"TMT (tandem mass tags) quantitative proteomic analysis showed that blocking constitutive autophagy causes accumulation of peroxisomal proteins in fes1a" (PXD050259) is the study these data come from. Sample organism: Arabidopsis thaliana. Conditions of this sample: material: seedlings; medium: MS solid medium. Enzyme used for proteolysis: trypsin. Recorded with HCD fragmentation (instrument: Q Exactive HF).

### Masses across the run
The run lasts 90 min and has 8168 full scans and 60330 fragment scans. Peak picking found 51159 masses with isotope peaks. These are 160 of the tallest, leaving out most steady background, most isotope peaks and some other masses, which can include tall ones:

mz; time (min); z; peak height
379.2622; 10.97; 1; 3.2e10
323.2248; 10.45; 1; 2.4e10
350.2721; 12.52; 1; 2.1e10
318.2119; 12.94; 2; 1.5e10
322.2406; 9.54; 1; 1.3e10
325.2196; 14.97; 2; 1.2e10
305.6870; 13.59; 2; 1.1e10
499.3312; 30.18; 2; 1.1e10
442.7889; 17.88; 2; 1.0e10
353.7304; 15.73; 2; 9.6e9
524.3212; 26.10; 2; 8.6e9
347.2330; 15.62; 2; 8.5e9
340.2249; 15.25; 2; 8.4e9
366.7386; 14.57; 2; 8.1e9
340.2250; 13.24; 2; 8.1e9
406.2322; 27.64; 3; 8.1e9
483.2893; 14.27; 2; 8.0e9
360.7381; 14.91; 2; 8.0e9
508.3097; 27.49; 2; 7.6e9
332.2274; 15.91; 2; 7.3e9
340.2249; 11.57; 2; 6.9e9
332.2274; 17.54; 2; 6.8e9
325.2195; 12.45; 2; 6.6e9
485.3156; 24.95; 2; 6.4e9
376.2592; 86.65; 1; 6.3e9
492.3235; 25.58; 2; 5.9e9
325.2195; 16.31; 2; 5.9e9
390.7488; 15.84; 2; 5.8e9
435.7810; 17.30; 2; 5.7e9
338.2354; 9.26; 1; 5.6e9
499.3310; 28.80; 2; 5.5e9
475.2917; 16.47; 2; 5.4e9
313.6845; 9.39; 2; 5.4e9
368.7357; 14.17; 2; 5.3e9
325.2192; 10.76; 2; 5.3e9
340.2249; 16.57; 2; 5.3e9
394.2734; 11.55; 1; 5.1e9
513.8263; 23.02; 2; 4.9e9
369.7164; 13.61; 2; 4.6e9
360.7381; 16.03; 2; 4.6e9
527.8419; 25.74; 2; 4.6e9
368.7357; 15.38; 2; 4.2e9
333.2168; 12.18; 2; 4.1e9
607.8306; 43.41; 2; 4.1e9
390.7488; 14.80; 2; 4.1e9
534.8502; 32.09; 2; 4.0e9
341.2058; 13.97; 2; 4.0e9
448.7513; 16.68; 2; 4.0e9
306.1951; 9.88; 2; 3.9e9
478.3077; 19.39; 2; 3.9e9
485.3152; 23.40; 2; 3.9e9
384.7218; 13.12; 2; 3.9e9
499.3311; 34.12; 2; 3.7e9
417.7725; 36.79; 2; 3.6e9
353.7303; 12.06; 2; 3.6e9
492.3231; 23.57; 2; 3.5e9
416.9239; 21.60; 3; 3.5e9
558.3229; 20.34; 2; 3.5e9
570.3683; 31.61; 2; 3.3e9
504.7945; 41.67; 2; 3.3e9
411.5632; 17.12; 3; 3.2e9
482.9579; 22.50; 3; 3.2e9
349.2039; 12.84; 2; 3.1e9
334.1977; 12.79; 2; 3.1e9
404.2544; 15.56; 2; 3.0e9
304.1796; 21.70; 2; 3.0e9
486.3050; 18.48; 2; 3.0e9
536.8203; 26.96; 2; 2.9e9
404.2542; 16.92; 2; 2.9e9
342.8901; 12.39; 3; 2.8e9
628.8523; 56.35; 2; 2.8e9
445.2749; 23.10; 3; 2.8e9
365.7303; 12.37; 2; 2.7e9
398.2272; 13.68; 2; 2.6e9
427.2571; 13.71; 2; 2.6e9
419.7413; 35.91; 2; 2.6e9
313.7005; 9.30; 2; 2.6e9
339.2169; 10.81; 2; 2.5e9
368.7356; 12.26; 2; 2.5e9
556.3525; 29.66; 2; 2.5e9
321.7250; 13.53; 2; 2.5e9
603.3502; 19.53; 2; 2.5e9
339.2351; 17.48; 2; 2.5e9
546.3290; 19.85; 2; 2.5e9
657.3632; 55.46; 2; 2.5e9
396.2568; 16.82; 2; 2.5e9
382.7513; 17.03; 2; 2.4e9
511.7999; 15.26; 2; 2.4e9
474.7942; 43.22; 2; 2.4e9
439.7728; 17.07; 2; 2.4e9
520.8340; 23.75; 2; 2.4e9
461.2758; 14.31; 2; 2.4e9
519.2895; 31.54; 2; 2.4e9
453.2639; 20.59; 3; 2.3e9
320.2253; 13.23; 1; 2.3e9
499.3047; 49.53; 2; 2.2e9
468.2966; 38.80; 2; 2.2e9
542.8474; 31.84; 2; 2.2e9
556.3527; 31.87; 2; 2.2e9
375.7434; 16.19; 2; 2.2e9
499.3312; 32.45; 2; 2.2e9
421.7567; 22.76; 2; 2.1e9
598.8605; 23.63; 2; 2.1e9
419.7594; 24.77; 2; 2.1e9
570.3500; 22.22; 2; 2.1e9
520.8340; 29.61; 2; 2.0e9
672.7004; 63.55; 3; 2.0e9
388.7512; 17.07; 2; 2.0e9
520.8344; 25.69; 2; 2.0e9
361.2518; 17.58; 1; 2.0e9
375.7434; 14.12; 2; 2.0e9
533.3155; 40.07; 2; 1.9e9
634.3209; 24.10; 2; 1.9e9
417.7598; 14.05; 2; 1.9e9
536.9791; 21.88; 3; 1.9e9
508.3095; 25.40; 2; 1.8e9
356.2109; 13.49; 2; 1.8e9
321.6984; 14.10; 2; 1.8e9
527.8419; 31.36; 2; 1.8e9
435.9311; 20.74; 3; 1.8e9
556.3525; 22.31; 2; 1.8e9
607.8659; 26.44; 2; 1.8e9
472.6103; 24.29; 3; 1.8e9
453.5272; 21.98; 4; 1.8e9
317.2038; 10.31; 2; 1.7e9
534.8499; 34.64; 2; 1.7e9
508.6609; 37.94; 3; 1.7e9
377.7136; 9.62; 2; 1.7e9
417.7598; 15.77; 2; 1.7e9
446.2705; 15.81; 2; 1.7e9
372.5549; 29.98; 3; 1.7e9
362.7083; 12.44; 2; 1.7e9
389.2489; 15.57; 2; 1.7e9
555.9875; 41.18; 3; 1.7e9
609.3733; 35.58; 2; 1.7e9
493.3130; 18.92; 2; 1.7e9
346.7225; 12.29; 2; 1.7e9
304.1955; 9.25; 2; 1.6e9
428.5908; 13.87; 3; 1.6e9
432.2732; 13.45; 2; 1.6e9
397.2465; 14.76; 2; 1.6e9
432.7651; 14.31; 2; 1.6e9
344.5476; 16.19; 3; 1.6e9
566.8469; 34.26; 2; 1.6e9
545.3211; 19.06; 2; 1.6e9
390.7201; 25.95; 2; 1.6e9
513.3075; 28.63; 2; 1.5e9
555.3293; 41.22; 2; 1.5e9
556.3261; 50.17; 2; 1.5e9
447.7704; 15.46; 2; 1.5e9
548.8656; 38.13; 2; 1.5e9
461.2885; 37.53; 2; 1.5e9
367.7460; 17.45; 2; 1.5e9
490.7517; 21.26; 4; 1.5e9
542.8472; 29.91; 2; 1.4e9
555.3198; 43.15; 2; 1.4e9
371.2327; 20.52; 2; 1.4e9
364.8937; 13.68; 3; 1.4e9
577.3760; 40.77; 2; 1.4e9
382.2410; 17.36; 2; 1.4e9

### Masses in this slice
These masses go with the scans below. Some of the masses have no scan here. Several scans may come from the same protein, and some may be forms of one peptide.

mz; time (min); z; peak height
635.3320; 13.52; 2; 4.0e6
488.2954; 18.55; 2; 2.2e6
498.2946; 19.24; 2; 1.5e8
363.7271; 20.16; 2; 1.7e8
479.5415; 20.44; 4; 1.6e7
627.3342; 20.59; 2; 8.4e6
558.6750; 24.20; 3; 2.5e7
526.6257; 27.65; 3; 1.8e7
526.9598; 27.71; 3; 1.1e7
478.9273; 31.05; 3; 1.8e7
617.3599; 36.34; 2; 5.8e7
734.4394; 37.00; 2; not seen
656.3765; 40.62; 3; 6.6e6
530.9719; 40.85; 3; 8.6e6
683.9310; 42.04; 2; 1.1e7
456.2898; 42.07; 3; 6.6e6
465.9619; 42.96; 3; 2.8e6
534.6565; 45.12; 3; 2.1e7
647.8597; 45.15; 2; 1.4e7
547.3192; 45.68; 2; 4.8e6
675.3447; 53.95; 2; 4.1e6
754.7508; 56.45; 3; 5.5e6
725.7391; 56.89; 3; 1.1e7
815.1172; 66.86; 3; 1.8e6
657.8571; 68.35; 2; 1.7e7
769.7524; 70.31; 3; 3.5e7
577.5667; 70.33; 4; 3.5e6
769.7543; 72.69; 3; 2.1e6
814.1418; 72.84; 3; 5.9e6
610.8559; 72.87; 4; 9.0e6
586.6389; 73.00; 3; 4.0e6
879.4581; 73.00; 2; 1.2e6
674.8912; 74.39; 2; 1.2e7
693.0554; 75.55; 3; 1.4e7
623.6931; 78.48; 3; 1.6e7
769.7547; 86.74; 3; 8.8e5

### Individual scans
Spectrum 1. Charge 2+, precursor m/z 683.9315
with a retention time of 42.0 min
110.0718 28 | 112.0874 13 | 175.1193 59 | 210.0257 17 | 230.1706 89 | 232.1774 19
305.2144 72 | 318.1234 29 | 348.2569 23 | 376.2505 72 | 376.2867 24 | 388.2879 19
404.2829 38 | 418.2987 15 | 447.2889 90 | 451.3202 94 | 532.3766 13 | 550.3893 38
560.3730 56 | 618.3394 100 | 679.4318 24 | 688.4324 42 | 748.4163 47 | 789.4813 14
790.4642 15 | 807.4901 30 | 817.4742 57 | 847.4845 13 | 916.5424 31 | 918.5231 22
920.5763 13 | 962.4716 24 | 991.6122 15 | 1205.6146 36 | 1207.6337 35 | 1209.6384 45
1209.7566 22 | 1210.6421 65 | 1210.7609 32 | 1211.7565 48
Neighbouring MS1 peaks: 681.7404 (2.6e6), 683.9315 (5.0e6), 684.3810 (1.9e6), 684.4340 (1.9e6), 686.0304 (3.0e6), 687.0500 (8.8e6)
Best match: [TMTpro]-AAIQEVK[TMTpro]
How sure: 0.99
Runners-up: none in contention
Interpreted peaks: 305.2144 cleaved tag | 348.2569 a1 | 376.2505 b1 | 447.2889 b2 | 451.3202 y1 | 532.3766 a3 | 550.3893 y2 | 560.3730 b3 | 679.4318 y3 | 688.4324 b4 | 789.4813 y4-H2O | 790.4642 y4-NH3 | 807.4901 y4 | 817.4742 b5 | 916.5424 b6 | 920.5763 y5 | 991.6122 y6
Apparently also in the isolation window: [TMTpro]-VGATDVAIC[Carbamidomethyl]R (2+, m/z 683.38): 175.1193 y1 | 618.3394 y5 | 748.4163 b5 | 847.4845 b6 | 918.5231 b7 | 962.4716 y9

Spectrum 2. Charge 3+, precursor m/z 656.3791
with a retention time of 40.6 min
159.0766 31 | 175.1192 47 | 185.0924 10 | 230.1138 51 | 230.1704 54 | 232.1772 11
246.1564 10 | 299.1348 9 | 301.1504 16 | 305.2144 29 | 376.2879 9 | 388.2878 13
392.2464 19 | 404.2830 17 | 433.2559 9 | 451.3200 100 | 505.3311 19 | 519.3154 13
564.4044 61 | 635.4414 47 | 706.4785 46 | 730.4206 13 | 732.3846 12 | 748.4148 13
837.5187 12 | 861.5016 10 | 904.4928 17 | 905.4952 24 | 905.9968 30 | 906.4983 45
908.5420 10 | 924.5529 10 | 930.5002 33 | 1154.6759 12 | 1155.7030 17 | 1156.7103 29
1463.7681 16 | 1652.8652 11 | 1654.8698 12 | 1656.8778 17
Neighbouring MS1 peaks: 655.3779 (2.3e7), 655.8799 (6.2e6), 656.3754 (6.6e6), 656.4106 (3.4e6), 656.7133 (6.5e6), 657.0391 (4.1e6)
Best match: [TMTpro]-K[TMTpro]GQDAEQSLLNR
How sure: 0.90
Runners-up: none in contention
Interpreted peaks: 175.1192 y1 | 305.2144 cleaved tag | 519.3154 b4^2+ | 730.4206 y6 | 930.5002 y8

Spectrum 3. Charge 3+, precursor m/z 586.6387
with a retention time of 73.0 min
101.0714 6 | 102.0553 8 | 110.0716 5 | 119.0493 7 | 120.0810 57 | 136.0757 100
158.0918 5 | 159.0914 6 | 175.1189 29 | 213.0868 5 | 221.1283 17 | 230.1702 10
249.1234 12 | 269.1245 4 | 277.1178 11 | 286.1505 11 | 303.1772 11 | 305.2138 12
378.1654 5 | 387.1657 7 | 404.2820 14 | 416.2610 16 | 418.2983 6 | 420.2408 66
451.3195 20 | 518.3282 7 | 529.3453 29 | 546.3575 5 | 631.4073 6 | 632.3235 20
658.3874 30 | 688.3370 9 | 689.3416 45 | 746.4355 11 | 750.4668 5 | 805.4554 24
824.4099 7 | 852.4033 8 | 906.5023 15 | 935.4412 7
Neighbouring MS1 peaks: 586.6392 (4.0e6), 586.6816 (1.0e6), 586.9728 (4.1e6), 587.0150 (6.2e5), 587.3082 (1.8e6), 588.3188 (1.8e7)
Best match: [TMTpro]-DPDGYTFELIQR
How sure: 0.99
Runners-up: none in contention
Interpreted peaks: 101.0714 Q immonium | 102.0553 E immonium | 120.0810 F immonium | 136.0757 Y immonium | 158.0918 y1-NH3 | 175.1189 y1 | 213.0868 internal PD | 221.1283 internal TF-CO | 249.1234 internal TF | 277.1178 internal FE | 286.1505 y2-NH3 | 303.1772 y2 | 305.2138 cleaved tag | 378.1654 internal TFE | 416.2610 y3 | 420.2408 b1 | 529.3453 y4 | 632.3235 b3 | 658.3874 y5 | 689.3416 b4 | 805.4554 y6 | 824.4099 a5 | 852.4033 b5 | 906.5023 y7 | 935.4412 b6-H2O

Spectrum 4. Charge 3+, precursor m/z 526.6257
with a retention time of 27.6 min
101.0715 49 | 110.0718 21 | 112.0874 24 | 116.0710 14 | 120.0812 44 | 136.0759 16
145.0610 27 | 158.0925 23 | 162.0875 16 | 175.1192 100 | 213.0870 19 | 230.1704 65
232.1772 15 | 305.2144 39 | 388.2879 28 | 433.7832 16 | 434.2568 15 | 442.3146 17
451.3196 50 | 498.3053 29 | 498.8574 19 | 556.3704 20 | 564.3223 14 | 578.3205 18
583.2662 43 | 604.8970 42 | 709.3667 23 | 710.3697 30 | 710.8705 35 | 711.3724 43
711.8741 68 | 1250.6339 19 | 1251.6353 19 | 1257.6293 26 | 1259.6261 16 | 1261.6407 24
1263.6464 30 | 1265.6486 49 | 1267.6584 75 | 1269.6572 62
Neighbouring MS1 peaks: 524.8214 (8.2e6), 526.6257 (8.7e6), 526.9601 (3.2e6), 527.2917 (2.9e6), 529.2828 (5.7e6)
Best match: [TMTpro]-EK[TMTpro]EC[Carbamidomethyl]FTR
How sure: 0.99
Runners-up: none in contention
Interpreted peaks: 112.0874 R-NH3 immonium | 120.0812 F immonium | 158.0925 y1-NH3 | 175.1192 y1 | 305.2144 cleaved tag | 433.7832 b2^2+ | 434.2568 b1 | 498.3053 b3^2+ | 578.3205 b4^2+ | 583.2662 y4

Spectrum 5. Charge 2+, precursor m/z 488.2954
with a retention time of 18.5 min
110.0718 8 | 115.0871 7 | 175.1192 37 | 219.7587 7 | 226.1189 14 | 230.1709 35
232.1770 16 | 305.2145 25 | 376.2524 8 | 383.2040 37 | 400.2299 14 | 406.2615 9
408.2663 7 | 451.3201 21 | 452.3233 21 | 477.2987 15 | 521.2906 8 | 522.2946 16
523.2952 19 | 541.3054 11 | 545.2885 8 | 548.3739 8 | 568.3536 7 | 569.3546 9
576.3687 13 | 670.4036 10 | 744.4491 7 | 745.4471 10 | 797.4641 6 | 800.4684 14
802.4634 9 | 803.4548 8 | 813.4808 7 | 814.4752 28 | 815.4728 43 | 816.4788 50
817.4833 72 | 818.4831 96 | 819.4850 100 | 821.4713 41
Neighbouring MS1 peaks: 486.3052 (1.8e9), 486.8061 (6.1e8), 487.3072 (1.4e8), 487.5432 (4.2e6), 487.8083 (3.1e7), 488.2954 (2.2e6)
Best match: no confident match

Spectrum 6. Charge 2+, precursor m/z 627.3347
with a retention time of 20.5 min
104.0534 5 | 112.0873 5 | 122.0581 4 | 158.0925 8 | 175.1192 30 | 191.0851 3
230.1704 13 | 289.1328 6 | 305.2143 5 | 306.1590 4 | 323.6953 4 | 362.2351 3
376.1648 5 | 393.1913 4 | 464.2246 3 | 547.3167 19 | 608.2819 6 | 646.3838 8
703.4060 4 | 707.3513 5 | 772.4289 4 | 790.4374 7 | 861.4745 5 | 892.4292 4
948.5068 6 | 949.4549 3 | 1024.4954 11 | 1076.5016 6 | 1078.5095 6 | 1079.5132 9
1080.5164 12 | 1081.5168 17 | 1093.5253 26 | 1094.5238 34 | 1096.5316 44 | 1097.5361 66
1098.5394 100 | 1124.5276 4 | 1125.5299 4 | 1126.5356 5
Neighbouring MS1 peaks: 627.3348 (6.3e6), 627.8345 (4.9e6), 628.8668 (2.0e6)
Best match: [TMTpro]-GGQVGSASMR
How sure: 0.99
Runners-up: none in contention
Interpreted peaks: 104.0534 M immonium | 112.0873 R-NH3 immonium | 158.0925 y1-NH3 | 175.1192 y1 | 289.1328 y2-NH3 | 305.2143 cleaved tag | 306.1590 y2 | 362.2351 b1 | 376.1648 y3-NH3 | 393.1913 y3 | 464.2246 y4 | 547.3167 b3 | 608.2819 y6 | 646.3838 b4 | 703.4060 b5 | 707.3513 y7 | 772.4289 b6-H2O | 790.4374 b6 | 861.4745 b7 | 892.4292 y9 | 948.5068 b8

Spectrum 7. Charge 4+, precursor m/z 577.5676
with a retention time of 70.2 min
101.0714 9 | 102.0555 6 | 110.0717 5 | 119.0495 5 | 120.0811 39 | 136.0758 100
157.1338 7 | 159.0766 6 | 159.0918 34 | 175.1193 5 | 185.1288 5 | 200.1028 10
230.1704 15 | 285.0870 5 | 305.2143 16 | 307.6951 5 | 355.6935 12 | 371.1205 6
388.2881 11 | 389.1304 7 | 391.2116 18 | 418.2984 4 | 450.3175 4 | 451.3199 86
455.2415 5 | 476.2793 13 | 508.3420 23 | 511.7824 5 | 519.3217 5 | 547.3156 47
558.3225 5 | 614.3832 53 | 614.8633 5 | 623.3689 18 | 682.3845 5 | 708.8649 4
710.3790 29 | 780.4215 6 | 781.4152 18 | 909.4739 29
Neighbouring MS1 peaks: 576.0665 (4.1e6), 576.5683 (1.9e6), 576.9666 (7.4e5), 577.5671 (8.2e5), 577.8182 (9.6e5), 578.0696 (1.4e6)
Best match: [TMTpro]-GNAYAQIAIGTDDVYK[TMTpro]
How sure: 0.90
Runners-up: none in contention
Interpreted peaks: 101.0714 Q immonium | 136.0758 Y immonium | 157.1338 internal IA-CO | 159.0766 internal GT | 185.1288 internal IA | 200.1028 internal AQ | 305.2143 cleaved tag | 307.6951 y2^2+ | 389.1304 internal GTDD | 451.3199 y1 | 476.2793 b2 | 519.3217 a3 | 547.3156 b3 | 614.3832 y2 | 682.3845 a4 | 710.3790 b4 | 781.4152 b5 | 909.4739 b6

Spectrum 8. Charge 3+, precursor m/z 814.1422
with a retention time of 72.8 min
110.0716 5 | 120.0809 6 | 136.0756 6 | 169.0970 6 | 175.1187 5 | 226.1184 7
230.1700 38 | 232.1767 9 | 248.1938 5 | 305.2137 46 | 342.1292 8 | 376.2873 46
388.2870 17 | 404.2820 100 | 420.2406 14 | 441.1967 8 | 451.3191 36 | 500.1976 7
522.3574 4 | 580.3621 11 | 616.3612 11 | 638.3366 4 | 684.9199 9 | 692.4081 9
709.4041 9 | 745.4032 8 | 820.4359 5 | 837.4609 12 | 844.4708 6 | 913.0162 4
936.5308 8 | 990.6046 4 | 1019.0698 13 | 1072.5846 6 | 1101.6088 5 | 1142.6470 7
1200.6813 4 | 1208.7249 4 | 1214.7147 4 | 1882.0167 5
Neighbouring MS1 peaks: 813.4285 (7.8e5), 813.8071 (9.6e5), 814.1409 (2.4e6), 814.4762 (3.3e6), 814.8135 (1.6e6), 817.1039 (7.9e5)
Best match: [TMTpro]-VPDEVIDK[TMTpro]VQEEK[TMTpro]
How sure: 0.99
Runners-up: none in contention
Interpreted peaks: 305.2137 cleaved tag | 342.1292 internal PDE | 376.2873 a1 | 404.2820 b1 | 441.1967 internal PDEV | 451.3191 y1 | 580.3621 y2 | 616.3612 b3 | 684.9199 y6^2+ | 709.4041 y3 | 745.4032 b4 | 820.4359 y4-NH3 | 837.4609 y4 | 844.4708 b5 | 936.5308 y5 | 1019.0698 y12^2+ | 1072.5846 b7

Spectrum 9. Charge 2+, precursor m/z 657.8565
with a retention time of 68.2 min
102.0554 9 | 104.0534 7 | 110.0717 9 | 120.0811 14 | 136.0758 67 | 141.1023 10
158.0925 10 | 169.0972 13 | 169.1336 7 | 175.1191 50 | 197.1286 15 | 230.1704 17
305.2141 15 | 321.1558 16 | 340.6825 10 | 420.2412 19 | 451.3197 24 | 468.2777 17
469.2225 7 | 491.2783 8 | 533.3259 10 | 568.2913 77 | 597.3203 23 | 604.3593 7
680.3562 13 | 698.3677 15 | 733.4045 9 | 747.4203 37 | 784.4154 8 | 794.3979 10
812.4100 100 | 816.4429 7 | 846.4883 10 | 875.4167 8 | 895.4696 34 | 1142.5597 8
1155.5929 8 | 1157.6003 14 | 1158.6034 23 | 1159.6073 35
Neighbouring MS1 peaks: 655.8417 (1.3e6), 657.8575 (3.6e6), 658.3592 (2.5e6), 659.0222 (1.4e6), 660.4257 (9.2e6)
Best match: [TMTpro]-DLVDVMYR
How sure: 0.99
Runners-up: none in contention
Interpreted peaks: 104.0534 M immonium | 136.0758 Y immonium | 158.0925 y1-NH3 | 175.1191 y1 | 305.2141 cleaved tag | 321.1558 y2-NH3 | 420.2412 b1 | 469.2225 y3 | 533.3259 b2 | 568.2913 y4 | 747.4203 b4 | 846.4883 b5 | 895.4696 y7

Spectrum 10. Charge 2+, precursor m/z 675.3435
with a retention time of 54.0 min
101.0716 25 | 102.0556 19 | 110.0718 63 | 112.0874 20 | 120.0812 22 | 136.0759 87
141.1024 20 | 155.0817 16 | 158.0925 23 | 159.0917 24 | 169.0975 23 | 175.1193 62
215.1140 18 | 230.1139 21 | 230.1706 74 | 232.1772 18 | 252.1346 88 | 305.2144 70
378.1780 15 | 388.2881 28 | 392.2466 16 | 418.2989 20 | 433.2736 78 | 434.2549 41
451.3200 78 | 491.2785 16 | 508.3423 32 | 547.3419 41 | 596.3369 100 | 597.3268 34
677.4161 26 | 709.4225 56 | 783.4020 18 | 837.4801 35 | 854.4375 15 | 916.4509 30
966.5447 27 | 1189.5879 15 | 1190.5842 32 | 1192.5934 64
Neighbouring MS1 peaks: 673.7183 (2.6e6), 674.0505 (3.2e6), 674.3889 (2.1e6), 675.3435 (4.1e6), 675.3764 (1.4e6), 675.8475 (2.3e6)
Best match: [TMTpro]-EYWATYGR
How sure: 0.99
Runners-up: none in contention
Interpreted peaks: 102.0556 E immonium | 112.0874 R-NH3 immonium | 136.0759 Y immonium | 158.0925 y1-NH3 | 159.0917 W immonium | 175.1193 y1 | 215.1140 y2-NH3 | 305.2144 cleaved tag | 378.1780 y3-NH3 | 434.2549 b1 | 597.3268 b2 | 783.4020 b3 | 854.4375 b4

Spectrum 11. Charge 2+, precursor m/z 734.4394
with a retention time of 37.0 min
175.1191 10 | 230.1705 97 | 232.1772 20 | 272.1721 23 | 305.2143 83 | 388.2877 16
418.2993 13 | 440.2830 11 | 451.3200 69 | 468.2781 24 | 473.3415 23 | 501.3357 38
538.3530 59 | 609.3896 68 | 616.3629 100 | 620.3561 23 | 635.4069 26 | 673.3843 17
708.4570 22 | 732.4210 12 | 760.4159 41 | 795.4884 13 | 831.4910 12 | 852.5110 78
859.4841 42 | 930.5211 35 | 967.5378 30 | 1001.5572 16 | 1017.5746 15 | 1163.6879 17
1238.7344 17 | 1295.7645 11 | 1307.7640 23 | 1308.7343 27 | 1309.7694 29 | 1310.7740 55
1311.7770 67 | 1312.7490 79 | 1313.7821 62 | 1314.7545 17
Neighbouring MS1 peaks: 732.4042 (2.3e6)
Best match: [TMTpro]-PVDGSVASK[TMTpro]
How sure: 0.99
Runners-up: none in contention
Interpreted peaks: 305.2143 cleaved tag | 451.3200 y1 | 473.3415 a2 | 501.3357 b2 | 538.3530 y2 | 609.3896 y3 | 616.3629 b3 | 673.3843 b4 | 708.4570 y4 | 732.4210 a5 | 760.4159 b5 | 795.4884 y5 | 831.4910 a6 | 852.5110 y6 | 859.4841 b6 | 930.5211 b7 | 967.5378 y7

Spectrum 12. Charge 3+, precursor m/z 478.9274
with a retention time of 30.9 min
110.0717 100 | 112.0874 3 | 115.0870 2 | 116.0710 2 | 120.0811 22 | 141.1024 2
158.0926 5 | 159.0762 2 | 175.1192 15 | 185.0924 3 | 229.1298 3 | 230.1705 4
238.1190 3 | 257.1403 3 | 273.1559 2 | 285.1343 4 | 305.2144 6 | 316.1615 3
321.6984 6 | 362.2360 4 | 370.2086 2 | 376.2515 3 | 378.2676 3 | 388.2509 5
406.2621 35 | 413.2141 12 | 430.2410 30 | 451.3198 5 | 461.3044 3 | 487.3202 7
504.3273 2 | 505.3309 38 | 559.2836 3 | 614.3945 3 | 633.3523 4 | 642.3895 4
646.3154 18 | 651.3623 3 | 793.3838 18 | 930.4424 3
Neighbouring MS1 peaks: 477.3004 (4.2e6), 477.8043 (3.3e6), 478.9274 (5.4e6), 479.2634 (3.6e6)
Best match: [TMTpro]-TVHFSEPSAR
How sure: 0.99
Runners-up: none in contention
Interpreted peaks: 110.0717 H immonium | 112.0874 R-NH3 immonium | 120.0811 F immonium | 158.0926 y1-NH3 | 159.0762 internal SA | 175.1192 y1 | 185.0924 internal PS | 229.1298 y2-NH3 | 257.1403 internal HF-CO | 285.1343 internal HF | 305.2144 cleaved tag | 316.1615 y3-NH3 | 321.6984 b3^2+ | 378.2676 a1 | 406.2621 b1 | 413.2141 y4-NH3 | 430.2410 y4 | 487.3202 b2-H2O | 505.3309 b2 | 559.2836 y5 | 614.3945 a3 | 642.3895 b3 | 646.3154 y6 | 793.3838 y7 | 930.4424 y8

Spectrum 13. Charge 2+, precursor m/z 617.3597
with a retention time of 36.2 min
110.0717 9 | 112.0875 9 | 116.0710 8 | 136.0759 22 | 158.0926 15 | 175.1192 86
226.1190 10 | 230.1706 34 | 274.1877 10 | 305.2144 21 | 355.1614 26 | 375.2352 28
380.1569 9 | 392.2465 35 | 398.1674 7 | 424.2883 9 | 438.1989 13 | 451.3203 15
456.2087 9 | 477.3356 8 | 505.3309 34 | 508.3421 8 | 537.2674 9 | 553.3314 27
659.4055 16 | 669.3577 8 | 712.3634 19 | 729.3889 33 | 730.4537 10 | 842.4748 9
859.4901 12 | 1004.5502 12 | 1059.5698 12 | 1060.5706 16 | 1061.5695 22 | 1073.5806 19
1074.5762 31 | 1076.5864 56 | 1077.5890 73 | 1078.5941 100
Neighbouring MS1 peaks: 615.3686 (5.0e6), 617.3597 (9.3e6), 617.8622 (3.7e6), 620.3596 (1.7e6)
Best match: [TMTpro]-SLPGAETVR
How sure: 0.99
Runners-up: none in contention
Interpreted peaks: 112.0875 R-NH3 immonium | 158.0926 y1-NH3 | 175.1192 y1 | 226.1190 internal PGA | 274.1877 y2 | 305.2144 cleaved tag | 355.1614 internal PGAE | 375.2352 y3 | 392.2465 b1 | 456.2087 internal PGAET | 477.3356 a2 | 505.3309 b2 | 659.4055 b4 | 712.3634 y7-NH3 | 729.3889 y7 | 842.4748 y8 | 859.4901 b6

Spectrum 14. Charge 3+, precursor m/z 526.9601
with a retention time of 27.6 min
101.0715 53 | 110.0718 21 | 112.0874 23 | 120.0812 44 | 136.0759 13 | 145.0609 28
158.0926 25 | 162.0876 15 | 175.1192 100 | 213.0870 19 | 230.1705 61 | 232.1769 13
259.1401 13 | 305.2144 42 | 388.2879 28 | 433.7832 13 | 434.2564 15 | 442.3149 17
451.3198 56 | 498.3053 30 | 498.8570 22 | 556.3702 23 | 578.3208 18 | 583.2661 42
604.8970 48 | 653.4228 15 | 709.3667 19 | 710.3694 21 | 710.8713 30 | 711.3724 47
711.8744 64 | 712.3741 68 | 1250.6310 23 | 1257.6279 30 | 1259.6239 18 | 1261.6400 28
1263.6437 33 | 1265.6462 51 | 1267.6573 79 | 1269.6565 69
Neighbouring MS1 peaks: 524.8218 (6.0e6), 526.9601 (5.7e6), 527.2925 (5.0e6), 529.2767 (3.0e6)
Best match: [TMTpro]-EK[TMTpro]EC[Carbamidomethyl]FTR via the M+1 peak
How sure: 0.98
Runners-up: none in contention
Interpreted peaks: 112.0874 R-NH3 immonium | 120.0812 F immonium | 158.0926 y1-NH3 | 175.1192 y1 | 259.1401 y2-NH3 | 305.2144 cleaved tag | 433.7832 b2^2+ | 434.2564 b1 | 498.3053 b3^2+ | 578.3208 b4^2+ | 583.2661 y4

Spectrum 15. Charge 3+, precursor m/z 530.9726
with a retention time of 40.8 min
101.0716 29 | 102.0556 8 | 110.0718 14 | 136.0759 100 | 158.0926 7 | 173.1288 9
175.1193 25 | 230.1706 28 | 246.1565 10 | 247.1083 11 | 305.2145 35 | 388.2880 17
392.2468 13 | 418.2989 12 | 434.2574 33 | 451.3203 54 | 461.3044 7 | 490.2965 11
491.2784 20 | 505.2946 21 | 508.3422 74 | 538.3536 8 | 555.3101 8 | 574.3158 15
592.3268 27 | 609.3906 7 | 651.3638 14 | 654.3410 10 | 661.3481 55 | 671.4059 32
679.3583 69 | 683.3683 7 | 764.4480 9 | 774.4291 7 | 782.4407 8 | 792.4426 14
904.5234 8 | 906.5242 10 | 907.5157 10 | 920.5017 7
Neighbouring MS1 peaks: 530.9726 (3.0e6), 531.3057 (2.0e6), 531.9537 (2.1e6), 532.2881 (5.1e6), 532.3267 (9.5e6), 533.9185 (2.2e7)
Best match: [TMTpro]-EASSLQYGK[TMTpro]
How sure: 0.99
Runners-up: none in contention
Interpreted peaks: 101.0716 Q immonium | 102.0556 E immonium | 136.0759 Y immonium | 305.2145 cleaved tag | 434.2574 b1 | 451.3203 y1 | 505.2946 b2 | 508.3422 y2 | 574.3158 b3-H2O | 592.3268 b3 | 651.3638 a4 | 661.3481 b4-H2O | 671.4059 y3 | 679.3583 b4 | 764.4480 a5 | 774.4291 b5-H2O | 782.4407 y4-NH3 | 792.4426 b5 | 920.5017 b6

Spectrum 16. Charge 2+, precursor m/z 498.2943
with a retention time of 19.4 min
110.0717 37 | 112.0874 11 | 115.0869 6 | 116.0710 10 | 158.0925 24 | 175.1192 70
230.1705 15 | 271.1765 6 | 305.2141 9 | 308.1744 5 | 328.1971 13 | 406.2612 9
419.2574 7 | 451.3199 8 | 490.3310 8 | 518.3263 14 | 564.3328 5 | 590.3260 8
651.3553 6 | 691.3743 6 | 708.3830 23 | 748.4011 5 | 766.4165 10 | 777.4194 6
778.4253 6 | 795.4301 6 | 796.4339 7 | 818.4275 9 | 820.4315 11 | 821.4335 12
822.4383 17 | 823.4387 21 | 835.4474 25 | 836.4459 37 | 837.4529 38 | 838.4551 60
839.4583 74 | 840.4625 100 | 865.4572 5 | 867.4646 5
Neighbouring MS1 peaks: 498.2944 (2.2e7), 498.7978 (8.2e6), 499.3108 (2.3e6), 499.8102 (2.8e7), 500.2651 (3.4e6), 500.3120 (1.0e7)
Best match: [TMTpro]-TGTSGLR
How sure: 0.99
Runners-up: none in contention
Interpreted peaks: 112.0874 R-NH3 immonium | 158.0925 y1-NH3 | 175.1192 y1 | 271.1765 y2-NH3 | 305.2141 cleaved tag | 328.1971 y3-NH3 | 406.2612 b1 | 564.3328 b3 | 590.3260 y6 | 651.3553 b4 | 708.3830 b5

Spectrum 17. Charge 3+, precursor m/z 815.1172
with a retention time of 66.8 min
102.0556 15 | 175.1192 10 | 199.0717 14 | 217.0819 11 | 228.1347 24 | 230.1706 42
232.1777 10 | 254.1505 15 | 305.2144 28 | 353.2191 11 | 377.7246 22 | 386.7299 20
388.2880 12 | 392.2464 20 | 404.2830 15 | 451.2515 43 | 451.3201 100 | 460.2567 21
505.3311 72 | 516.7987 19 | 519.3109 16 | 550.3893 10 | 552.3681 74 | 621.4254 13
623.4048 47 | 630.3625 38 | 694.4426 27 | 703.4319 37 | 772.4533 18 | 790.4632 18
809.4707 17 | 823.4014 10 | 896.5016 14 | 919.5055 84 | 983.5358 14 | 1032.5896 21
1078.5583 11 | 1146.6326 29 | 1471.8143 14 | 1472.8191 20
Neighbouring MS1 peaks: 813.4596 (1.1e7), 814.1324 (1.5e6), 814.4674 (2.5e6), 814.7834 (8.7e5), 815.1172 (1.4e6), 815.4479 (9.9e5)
Best match: [TMTpro]-SLPTSELNLAESSDAATK[TMTpro] via the M+1 peak
How sure: 0.99
Runners-up: none in contention
Interpreted peaks: 102.0556 E immonium | 199.0717 internal SE-H2O | 217.0819 internal SE | 228.1347 internal LN | 305.2144 cleaved tag | 392.2464 b1 | 451.3201 y1 | 505.3311 b2 | 552.3681 y2 | 623.4048 y3 | 694.4426 y4 | 703.4319 b4 | 772.4533 b5-H2O | 790.4632 b5 | 809.4707 y5 | 896.5016 y6 | 919.5055 b6 | 983.5358 y7 | 1032.5896 b7 | 1146.6326 b8

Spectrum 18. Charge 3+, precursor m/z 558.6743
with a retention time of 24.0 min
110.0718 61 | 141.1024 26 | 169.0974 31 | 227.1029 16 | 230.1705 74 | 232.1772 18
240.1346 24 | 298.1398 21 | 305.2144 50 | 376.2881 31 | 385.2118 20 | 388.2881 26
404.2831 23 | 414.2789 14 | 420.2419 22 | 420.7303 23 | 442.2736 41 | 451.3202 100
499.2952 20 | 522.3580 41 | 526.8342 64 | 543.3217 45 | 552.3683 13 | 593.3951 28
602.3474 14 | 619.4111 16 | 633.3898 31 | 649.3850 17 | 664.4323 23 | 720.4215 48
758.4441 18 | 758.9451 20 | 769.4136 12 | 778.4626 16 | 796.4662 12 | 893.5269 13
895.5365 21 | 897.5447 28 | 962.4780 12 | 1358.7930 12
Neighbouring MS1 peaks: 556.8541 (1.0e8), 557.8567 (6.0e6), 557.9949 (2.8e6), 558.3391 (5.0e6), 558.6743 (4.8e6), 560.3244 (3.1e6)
Best match: [TMTpro]-DTK[TMTpro]PGDK[TMTpro] via the M+1 peak
How sure: 0.55
Runners-up: none in contention
Interpreted peaks: 305.2144 cleaved tag | 420.2419 b1 | 451.3202 y1 | 720.4215 y4

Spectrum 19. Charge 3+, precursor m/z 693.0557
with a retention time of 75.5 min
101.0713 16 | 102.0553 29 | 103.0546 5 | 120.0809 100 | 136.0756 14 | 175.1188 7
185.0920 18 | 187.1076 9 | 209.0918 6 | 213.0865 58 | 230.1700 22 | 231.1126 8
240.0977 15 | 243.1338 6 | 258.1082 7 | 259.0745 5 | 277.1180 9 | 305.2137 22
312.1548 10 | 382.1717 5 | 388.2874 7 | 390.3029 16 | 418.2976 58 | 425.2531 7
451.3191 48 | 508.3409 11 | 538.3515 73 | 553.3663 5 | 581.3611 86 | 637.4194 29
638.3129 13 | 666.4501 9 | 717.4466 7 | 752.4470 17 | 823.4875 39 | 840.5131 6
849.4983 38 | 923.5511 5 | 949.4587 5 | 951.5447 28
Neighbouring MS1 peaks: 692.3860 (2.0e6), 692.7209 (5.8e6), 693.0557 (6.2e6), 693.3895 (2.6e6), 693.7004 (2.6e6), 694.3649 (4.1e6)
Best match: [TMTpro]-IYIEQFEPDVSK[TMTpro] via the M+1 peak
How sure: 0.99
Runners-up: none in contention
Interpreted peaks: 101.0713 Q immonium | 102.0553 E immonium | 120.0809 F immonium | 136.0756 Y immonium | 185.0920 internal PD-CO | 187.1076 internal VS | 213.0865 internal PD | 240.0977 internal EQ-H2O | 243.1338 internal IE | 258.1082 internal EQ | 277.1180 internal FE | 305.2137 cleaved tag | 312.1548 internal PDV | 390.3029 a1 | 418.2976 b1 | 425.2531 y5^2+ | 451.3191 y1 | 538.3515 y2 | 553.3663 a2 | 581.3611 b2 | 637.4194 y3 | 666.4501 a3 | 752.4470 y4 | 823.4875 b4 | 849.4983 y5 | 923.5511 a5 | 951.5447 b5

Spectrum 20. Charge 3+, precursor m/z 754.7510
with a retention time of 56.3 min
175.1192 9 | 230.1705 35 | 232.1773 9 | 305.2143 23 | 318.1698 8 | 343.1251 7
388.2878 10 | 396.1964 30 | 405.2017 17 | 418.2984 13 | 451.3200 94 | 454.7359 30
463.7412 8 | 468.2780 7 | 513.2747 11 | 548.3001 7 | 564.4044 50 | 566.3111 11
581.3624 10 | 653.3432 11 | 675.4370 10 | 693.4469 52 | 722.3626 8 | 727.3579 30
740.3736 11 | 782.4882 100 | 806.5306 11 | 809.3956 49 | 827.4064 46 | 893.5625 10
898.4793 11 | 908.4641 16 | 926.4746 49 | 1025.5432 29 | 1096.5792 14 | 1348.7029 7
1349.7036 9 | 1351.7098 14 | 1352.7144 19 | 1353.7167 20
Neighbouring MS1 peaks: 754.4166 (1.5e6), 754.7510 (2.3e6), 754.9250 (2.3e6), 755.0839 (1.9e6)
Best match: [TMTpro]-SSSSSSVVAGTDSIEIK[TMTpro]
How sure: 0.99
Runners-up: none in contention
Interpreted peaks: 305.2143 cleaved tag | 451.3200 y1 | 548.3001 b3-H2O | 564.4044 y2 | 566.3111 b3 | 653.3432 b4 | 675.4370 y3-H2O | 693.4469 y3 | 722.3626 b5-H2O | 740.3736 b5 | 806.5306 y4 | 809.3956 b6-H2O | 827.4064 b6 | 893.5625 y5 | 898.4793 a7 | 908.4641 b7-H2O | 926.4746 b7 | 1025.5432 b8 | 1096.5792 b9

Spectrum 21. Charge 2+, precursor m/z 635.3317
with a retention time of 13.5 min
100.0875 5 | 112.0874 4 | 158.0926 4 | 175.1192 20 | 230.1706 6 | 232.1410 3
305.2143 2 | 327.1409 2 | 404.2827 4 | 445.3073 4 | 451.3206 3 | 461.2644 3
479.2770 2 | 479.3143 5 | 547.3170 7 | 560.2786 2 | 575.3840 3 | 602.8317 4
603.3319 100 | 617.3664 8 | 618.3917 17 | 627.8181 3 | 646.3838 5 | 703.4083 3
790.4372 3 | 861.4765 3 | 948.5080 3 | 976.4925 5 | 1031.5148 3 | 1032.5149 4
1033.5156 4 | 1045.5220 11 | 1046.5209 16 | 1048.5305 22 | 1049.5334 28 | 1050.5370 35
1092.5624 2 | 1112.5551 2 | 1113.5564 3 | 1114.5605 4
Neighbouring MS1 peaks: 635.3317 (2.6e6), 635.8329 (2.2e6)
Relative to scan 6, this peptide measures about 15.99 Da heavier. Shared peaks include that scan's b3, b4, b5, b6, b7, b8 and y1.
Best match: [TMTpro]-GGQVGSASM[Oxidation]R
How sure: 0.90
Runners-up: none in contention
Interpreted peaks: 112.0874 R-NH3 immonium | 158.0926 y1-NH3 | 175.1192 y1 | 305.2143 cleaved tag | 547.3170 b3 | 560.2786 y6-CH4SO | 603.3319 parent-CH4SO^2+ | 618.3917 a4 | 646.3838 b4 | 703.4083 b5 | 790.4372 b6 | 861.4765 b7 | 948.5080 b8

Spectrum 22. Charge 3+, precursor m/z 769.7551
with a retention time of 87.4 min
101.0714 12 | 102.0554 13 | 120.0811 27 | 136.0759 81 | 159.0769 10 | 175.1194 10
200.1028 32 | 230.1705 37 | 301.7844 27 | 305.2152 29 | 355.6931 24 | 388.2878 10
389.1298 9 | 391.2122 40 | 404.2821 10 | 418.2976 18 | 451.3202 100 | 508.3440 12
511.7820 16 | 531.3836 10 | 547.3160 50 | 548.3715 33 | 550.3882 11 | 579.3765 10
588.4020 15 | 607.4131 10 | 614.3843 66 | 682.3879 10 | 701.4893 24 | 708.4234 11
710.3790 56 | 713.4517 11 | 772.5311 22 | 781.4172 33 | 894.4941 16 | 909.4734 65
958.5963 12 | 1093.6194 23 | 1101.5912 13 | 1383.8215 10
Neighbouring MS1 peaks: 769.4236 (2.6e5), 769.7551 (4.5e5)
The same neutral mass as scan 7, in a different charge state, but 17 min later. Shared peaks include that scan's b3, b4, b5, b6, y1 and y2.
Best match: [TMTpro]-GNAYAQIAIGTDDVYK[TMTpro]
How sure: 0.99
Runners-up: none in contention
Interpreted peaks: 101.0714 Q immonium | 136.0759 Y immonium | 159.0769 internal GT | 200.1028 internal AQ | 305.2152 cleaved tag | 389.1298 internal GTDD | 451.3202 y1 | 547.3160 b3 | 614.3843 y2 | 682.3879 a4 | 710.3790 b4 | 713.4517 y3 | 781.4172 b5 | 909.4734 b6

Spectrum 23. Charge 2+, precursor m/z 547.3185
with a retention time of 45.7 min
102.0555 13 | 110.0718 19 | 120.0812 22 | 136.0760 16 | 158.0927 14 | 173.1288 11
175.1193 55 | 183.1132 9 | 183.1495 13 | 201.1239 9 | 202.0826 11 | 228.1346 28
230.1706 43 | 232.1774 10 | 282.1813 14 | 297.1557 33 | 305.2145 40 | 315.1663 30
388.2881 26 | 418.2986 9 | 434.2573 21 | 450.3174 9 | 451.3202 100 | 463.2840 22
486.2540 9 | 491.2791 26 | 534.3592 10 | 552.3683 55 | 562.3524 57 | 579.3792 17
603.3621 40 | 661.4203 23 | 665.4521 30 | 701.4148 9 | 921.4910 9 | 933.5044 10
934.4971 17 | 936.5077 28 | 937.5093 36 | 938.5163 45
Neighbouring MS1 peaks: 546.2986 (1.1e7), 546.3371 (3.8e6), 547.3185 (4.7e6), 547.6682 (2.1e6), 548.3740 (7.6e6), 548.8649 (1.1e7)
Best match: [TMTpro]-GEPIAFR
How sure: 0.45
Runners-up: [TMTpro]-GEPLAFR (confidence 0.45)
Interpreted peaks under the best match: 102.0555 E immonium | 120.0812 F immonium | 158.0927 y1-NH3 | 175.1193 y1 | 305.2145 cleaved tag | 463.2840 a2 | 491.2791 b2 | 603.3621 y5 | 701.4148 b4

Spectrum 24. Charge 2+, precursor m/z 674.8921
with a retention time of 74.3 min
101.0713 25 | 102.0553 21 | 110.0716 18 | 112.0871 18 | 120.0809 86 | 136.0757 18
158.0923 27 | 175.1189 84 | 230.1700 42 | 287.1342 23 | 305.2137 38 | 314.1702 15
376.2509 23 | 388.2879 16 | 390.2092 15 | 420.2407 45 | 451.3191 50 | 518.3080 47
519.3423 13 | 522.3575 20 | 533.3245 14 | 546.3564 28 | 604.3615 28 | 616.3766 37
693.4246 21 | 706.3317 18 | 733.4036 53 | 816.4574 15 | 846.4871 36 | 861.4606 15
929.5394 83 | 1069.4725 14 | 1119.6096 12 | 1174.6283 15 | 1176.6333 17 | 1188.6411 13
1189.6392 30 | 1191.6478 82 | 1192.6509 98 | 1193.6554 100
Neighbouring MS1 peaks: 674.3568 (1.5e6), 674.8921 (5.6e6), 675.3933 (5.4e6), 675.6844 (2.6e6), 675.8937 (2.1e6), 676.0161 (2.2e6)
Best match: [TMTpro]-DIAELIASGR
How sure: 0.99
Runners-up: none in contention
Interpreted peaks: 102.0553 E immonium | 112.0871 R-NH3 immonium | 158.0923 y1-NH3 | 175.1189 y1 | 305.2137 cleaved tag | 314.1702 internal IAE | 390.2092 y4 | 420.2407 b1 | 533.3245 b2 | 604.3615 b3 | 616.3766 y6 | 733.4036 b4 | 816.4574 y8 | 846.4871 b5 | 929.5394 y9

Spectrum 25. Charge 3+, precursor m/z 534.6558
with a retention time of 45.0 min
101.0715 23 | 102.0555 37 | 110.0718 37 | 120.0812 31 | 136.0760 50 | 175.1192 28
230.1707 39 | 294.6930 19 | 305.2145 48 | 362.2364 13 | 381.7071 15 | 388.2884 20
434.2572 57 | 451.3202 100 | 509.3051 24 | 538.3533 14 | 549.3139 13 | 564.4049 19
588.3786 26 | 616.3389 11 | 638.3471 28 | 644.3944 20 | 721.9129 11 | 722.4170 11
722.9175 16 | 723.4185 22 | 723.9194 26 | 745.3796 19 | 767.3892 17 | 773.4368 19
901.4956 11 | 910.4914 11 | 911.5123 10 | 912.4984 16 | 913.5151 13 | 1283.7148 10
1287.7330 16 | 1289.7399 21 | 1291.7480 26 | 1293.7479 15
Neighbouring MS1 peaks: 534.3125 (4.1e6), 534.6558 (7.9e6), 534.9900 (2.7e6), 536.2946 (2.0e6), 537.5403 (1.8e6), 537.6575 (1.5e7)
Best match: [TMTpro]-GRDEIYLK[TMTpro]
How sure: 0.99
Runners-up: none in contention
Interpreted peaks: 102.0555 E immonium | 136.0760 Y immonium | 305.2145 cleaved tag | 362.2364 b1 | 381.7071 b4^2+ | 451.3202 y1 | 564.4049 y2 | 616.3389 b3-NH3 | 745.3796 b4-NH3

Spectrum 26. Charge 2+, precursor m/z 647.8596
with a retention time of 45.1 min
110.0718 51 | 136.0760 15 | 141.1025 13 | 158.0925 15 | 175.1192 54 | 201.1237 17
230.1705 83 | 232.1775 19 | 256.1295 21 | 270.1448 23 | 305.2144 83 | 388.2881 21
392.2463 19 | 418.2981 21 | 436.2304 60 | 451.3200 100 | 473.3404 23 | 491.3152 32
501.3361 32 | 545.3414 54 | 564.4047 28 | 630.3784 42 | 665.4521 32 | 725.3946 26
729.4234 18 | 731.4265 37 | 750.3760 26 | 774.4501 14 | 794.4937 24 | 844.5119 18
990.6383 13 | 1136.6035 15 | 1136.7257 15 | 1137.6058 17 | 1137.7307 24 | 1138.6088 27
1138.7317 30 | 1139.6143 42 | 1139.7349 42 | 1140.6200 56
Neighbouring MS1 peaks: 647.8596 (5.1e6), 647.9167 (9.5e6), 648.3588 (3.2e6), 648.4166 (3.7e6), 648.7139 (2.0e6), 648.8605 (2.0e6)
Best match: [TMTpro]-IC[Carbamidomethyl]GDIAVSR
How sure: 0.90
Runners-up: none in contention
Interpreted peaks: 158.0925 y1-NH3 | 175.1192 y1 | 305.2144 cleaved tag | 418.2981 b1 | 545.3414 y5 | 750.3760 b4

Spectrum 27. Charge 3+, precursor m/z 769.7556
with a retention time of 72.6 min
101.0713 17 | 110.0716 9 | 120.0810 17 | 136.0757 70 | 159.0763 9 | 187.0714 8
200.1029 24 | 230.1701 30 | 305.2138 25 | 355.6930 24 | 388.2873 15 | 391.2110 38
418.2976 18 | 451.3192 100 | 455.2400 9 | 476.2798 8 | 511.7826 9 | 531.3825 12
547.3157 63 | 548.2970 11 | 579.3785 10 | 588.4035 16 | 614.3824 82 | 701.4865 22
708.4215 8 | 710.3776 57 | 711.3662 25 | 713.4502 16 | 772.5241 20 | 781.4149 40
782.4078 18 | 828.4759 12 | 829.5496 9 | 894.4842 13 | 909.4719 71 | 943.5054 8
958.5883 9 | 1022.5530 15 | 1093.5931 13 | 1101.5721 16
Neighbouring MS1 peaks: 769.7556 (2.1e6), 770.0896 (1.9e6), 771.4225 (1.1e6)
The same precursor as scan 22, but 15 min earlier. Shared peaks include that scan's b3, b4, b5, b6, y1, y2 and y3.
Best match: [TMTpro]-GNAYAQIAIGTDDVYK[TMTpro]
How sure: 0.99
Runners-up: none in contention
Interpreted peaks: 101.0713 Q immonium | 136.0757 Y immonium | 159.0763 internal GT | 200.1029 internal AQ | 305.2138 cleaved tag | 451.3192 y1 | 476.2798 b2 | 547.3157 b3 | 614.3824 y2 | 710.3776 b4 | 713.4502 y3 | 781.4149 b5 | 828.4759 y4 | 909.4719 b6 | 943.5054 y5 | 1022.5530 b7 | 1093.5931 b8 | 1101.5721 y7

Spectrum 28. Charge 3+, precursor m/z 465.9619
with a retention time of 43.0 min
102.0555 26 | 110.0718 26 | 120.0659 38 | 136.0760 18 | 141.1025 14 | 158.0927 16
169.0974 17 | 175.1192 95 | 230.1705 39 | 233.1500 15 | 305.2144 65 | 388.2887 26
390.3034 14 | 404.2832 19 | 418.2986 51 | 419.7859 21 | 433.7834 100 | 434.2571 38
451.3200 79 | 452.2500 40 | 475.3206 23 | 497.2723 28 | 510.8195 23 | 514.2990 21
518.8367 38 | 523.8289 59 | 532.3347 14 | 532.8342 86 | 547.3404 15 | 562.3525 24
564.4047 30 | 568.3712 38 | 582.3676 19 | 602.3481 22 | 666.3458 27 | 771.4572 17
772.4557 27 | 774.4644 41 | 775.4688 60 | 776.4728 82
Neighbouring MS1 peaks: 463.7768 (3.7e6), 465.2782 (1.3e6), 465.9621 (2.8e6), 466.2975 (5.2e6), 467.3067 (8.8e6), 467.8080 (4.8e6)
Best match: [TMTpro]-EK[TMTpro]PTVIT
How sure: 0.75
Runners-up: none in contention
Interpreted peaks: 102.0555 y1-H2O | 120.0659 y1 | 233.1500 y2 | 305.2144 cleaved tag | 433.7834 b2^2+ | 434.2571 b1 | 523.8289 b4-H2O^2+ | 532.8342 b4^2+ | 582.3676 b5^2+

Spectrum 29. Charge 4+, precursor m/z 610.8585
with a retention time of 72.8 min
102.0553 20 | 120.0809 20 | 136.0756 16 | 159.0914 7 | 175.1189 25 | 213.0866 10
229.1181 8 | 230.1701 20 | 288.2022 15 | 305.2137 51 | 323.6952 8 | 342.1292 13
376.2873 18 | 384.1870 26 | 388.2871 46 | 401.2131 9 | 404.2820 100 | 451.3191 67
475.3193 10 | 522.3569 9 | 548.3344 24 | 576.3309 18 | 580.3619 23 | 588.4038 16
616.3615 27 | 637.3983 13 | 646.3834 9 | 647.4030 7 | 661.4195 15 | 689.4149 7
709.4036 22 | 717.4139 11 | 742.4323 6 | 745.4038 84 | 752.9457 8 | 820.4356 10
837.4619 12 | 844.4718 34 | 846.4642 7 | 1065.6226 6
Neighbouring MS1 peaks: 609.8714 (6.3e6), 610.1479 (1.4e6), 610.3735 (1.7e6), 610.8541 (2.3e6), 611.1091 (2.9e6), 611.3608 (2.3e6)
The same neutral mass as scan 8, in a different charge state and at about the same time. The peaks in common include scan 8's b1, b3, b4, b5, y1, y2, y3 and y4.
Best match: [TMTpro]-VPDEVIDK[TMTpro]VQEEK[TMTpro]
How sure: 0.99
Runners-up: none in contention
Interpreted peaks: 102.0553 E immonium | 213.0866 internal PD | 229.1181 internal EV | 305.2137 cleaved tag | 342.1292 internal PDE | 376.2873 a1 | 404.2820 b1 | 451.3191 y1 | 548.3344 internal DK[TMTpro] | 580.3619 y2 | 616.3615 b3 | 647.4030 internal DK[TMTpro]V | 661.4195 internal IDK[TMTpro] | 709.4036 y3 | 717.4139 a4 | 742.4323 y7^2+ | 745.4038 b4 | 752.9457 b8^2+ | 820.4356 y4-NH3 | 837.4619 y4 | 844.4718 b5

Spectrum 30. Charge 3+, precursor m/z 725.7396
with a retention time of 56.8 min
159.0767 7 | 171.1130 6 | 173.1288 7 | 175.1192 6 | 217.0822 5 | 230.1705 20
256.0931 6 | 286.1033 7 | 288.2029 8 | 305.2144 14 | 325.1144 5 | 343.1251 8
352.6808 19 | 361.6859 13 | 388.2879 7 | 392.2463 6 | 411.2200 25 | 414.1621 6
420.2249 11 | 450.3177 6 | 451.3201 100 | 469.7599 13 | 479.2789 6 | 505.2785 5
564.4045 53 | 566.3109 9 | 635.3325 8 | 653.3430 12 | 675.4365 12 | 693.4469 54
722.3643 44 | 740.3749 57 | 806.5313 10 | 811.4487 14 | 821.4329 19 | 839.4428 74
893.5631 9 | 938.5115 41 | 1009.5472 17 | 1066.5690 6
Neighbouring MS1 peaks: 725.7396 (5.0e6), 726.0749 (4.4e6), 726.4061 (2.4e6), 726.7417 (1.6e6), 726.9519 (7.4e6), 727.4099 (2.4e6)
Relative to scan 20, the neutral mass is about 87.03 Da lighter. Recurring here: scan 20's b3, b4, b5, y1, y2, y3, y4 and y5. Shifted by that mass: scan 20's b7 to 839.4428 (b6 here), b8 to 938.5115 (b7 here), b9 to 1009.5472 (b8 here).
Best match: [TMTpro]-SSSSSVVAGTDSIEIK[TMTpro]
How sure: 0.99
Runners-up: none in contention
Interpreted peaks: 159.0767 internal GT | 171.1130 internal VA | 217.0822 internal TD | 305.2144 cleaved tag | 392.2463 b1 | 451.3201 y1 | 479.2789 b2 | 564.4045 y2 | 566.3109 b3 | 635.3325 b4-H2O | 653.3430 b4 | 675.4365 y3-H2O | 693.4469 y3 | 722.3643 b5-H2O | 740.3749 b5 | 806.5313 y4 | 811.4487 a6 | 821.4329 b6-H2O | 839.4428 b6 | 893.5631 y5 | 938.5115 b7 | 1009.5472 b8 | 1066.5690 b9

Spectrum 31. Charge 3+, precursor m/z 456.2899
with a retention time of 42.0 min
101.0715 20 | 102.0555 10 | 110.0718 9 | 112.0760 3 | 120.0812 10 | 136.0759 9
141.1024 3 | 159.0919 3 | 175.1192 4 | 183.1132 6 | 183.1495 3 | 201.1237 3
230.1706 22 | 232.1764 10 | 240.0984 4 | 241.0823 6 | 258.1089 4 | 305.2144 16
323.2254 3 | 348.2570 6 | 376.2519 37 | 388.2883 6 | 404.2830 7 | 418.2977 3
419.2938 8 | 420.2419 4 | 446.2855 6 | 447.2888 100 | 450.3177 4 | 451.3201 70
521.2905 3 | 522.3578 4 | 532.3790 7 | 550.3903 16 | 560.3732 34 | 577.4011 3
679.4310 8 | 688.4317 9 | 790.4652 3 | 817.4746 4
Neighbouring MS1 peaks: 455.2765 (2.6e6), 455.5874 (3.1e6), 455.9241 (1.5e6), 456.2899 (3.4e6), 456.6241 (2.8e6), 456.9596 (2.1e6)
The same neutral mass as scan 1, in a different charge state and at about the same time. Recurring here: scan 1's b1, b2, b3, b4, b5, y1, y2 and y3.
Best match: [TMTpro]-AAIQEVK[TMTpro]
How sure: 0.98
Runners-up: none in contention
Interpreted peaks: 101.0715 Q immonium | 102.0555 E immonium | 240.0984 internal QE-H2O | 258.1089 internal QE | 305.2144 cleaved tag | 348.2570 a1 | 376.2519 b1 | 419.2938 a2 | 447.2888 b2 | 451.3201 y1 | 532.3790 a3 | 550.3903 y2 | 560.3732 b3 | 679.4310 y3 | 688.4317 b4 | 790.4652 y4-NH3 | 817.4746 b5

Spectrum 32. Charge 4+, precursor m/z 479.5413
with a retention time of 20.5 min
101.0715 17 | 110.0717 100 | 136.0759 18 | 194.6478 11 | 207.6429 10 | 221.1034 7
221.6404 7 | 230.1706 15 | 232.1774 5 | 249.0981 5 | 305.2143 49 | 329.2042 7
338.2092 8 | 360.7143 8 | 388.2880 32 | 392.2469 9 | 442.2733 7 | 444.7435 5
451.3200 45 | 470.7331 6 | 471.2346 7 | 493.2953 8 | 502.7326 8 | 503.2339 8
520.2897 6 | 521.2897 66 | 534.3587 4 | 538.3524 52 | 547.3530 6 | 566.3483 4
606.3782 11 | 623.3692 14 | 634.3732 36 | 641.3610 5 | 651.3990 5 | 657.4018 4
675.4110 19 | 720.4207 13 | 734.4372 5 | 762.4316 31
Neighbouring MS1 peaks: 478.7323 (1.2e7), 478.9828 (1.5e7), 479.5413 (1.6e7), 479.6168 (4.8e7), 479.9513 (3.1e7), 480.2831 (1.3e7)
Best match: NK[TMTpro]DTK[TMTpro]PGDK[TMTpro]
How sure: 0.99
Runners-up: none in contention
Interpreted peaks: 305.2143 cleaved tag | 360.7143 y4^2+ | 451.3200 y1 | 547.3530 b2 | 566.3483 y2 | 623.3692 y3 | 675.4110 b7^2+ | 720.4207 y4

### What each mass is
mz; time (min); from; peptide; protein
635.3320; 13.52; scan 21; [TMTpro]-GGQVGSASM[Oxidation]R; DRP2B
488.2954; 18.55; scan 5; unknown; -
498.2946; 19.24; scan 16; [TMTpro]-TGTSGLR; PGMP
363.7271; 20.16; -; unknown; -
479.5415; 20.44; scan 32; NK[TMTpro]DTK[TMTpro]PGDK[TMTpro]; PGMP
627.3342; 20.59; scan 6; [TMTpro]-GGQVGSASMR; DRP2B
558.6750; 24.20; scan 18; [TMTpro]-DTK[TMTpro]PGDK[TMTpro] via the M+1 peak (uncertain); PGMP, if the peptide is right
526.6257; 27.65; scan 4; [TMTpro]-EK[TMTpro]EC[Carbamidomethyl]FTR; APP2
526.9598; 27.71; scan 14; [TMTpro]-EK[TMTpro]EC[Carbamidomethyl]FTR via the M+1 peak; APP2
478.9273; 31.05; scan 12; [TMTpro]-TVHFSEPSAR; APP2
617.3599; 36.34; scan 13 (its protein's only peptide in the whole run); [TMTpro]-SLPGAETVR; Uncharacterized protein (A0A178VR20) (rests on one peptide)
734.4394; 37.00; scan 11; [TMTpro]-PVDGSVASK[TMTpro]; PGMP
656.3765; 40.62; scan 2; [TMTpro]-K[TMTpro]GQDAEQSLLNR; DRP2B
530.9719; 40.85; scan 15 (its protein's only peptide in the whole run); [TMTpro]-EASSLQYGK[TMTpro]; Pre-mRNA-splicing factor SYF2 (A0A5S9WYU9) (rests on one peptide)
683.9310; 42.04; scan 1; [TMTpro]-AAIQEVK[TMTpro]; PPH1
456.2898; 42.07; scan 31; [TMTpro]-AAIQEVK[TMTpro]; PPH1
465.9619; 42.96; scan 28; [TMTpro]-EK[TMTpro]PTVIT (uncertain); PGMP, if the peptide is right
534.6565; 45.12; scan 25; [TMTpro]-GRDEIYLK[TMTpro]; DRP2B
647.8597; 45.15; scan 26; [TMTpro]-IC[Carbamidomethyl]GDIAVSR; PPH1
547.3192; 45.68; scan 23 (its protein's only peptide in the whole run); [TMTpro]-GEPIAFR (I or L uncertain); At5g02890 (Q9LYZ6) (rests on one peptide)
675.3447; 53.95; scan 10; [TMTpro]-EYWATYGR; PGMP
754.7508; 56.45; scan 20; [TMTpro]-SSSSSSVVAGTDSIEIK[TMTpro]; PGMP
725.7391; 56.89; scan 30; [TMTpro]-SSSSSVVAGTDSIEIK[TMTpro]; PGMP
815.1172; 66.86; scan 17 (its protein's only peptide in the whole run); [TMTpro]-SLPTSELNLAESSDAATK[TMTpro] via the M+1 peak; NOT1 (rests on one peptide)
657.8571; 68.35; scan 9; [TMTpro]-DLVDVMYR; PGMP
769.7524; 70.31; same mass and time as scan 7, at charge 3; [TMTpro]-GNAYAQIAIGTDDVYK[TMTpro]; GLX1 (or a close relative)
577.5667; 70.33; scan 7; [TMTpro]-GNAYAQIAIGTDDVYK[TMTpro]; GLX1 (or a close relative)
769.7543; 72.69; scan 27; [TMTpro]-GNAYAQIAIGTDDVYK[TMTpro]; GLX1 (or a close relative)
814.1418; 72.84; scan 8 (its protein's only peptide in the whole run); [TMTpro]-VPDEVIDK[TMTpro]VQEEK[TMTpro]; LSM4 (rests on one peptide)
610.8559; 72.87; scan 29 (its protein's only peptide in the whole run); [TMTpro]-VPDEVIDK[TMTpro]VQEEK[TMTpro]; LSM4 (rests on one peptide)
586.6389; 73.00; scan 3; [TMTpro]-DPDGYTFELIQR; GLX1
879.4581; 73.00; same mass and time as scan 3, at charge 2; [TMTpro]-DPDGYTFELIQR; GLX1
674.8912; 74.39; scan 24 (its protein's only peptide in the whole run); [TMTpro]-DIAELIASGR; RPP2D (rests on one peptide)
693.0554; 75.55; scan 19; [TMTpro]-IYIEQFEPDVSK[TMTpro] via the M+1 peak; PGMP
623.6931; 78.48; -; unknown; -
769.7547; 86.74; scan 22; [TMTpro]-GNAYAQIAIGTDDVYK[TMTpro]; GLX1 (or a close relative)

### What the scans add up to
- Scans 1, 26 and 31: 2 peptides of Protein phosphatase 2C 57 (PPH1, P49599). These scans cover residues 206-212 and 226-234 of its 388 residues.
- Scans 2, 6, 21 and 25: 3 peptides of Dynamin-2B (DRP2B, Q9LQ55). These scans cover residues 123-130, 519-530 and 706-715 of its 920 residues.
- Scans 3, 7, 22 and 27: 2 peptides of Lactoylglutathione lyase GLX1 (GLX1, O65398). These scans cover residues 130-141 and 214-229 of its 283 residues. 1 of the peptides could also come from a close relative.
- Scans 4, 12 and 14: 2 peptides of Aminopeptidase P2 (APP2, Q8RY11). These scans cover residues 521-537 of its 710 residues.
- Scans 9, 10, 11, 16, 19, 20, 30 and 32: 8 peptides of Phosphoglucomutase, chloroplastic (PGMP, Q9SCY0). These scans cover residues 54-70, 82-88, 328-335, 463-471, 481-488, 540-548 and 577-588 of its 623 residues. Scans 18 and 28 may belong here too.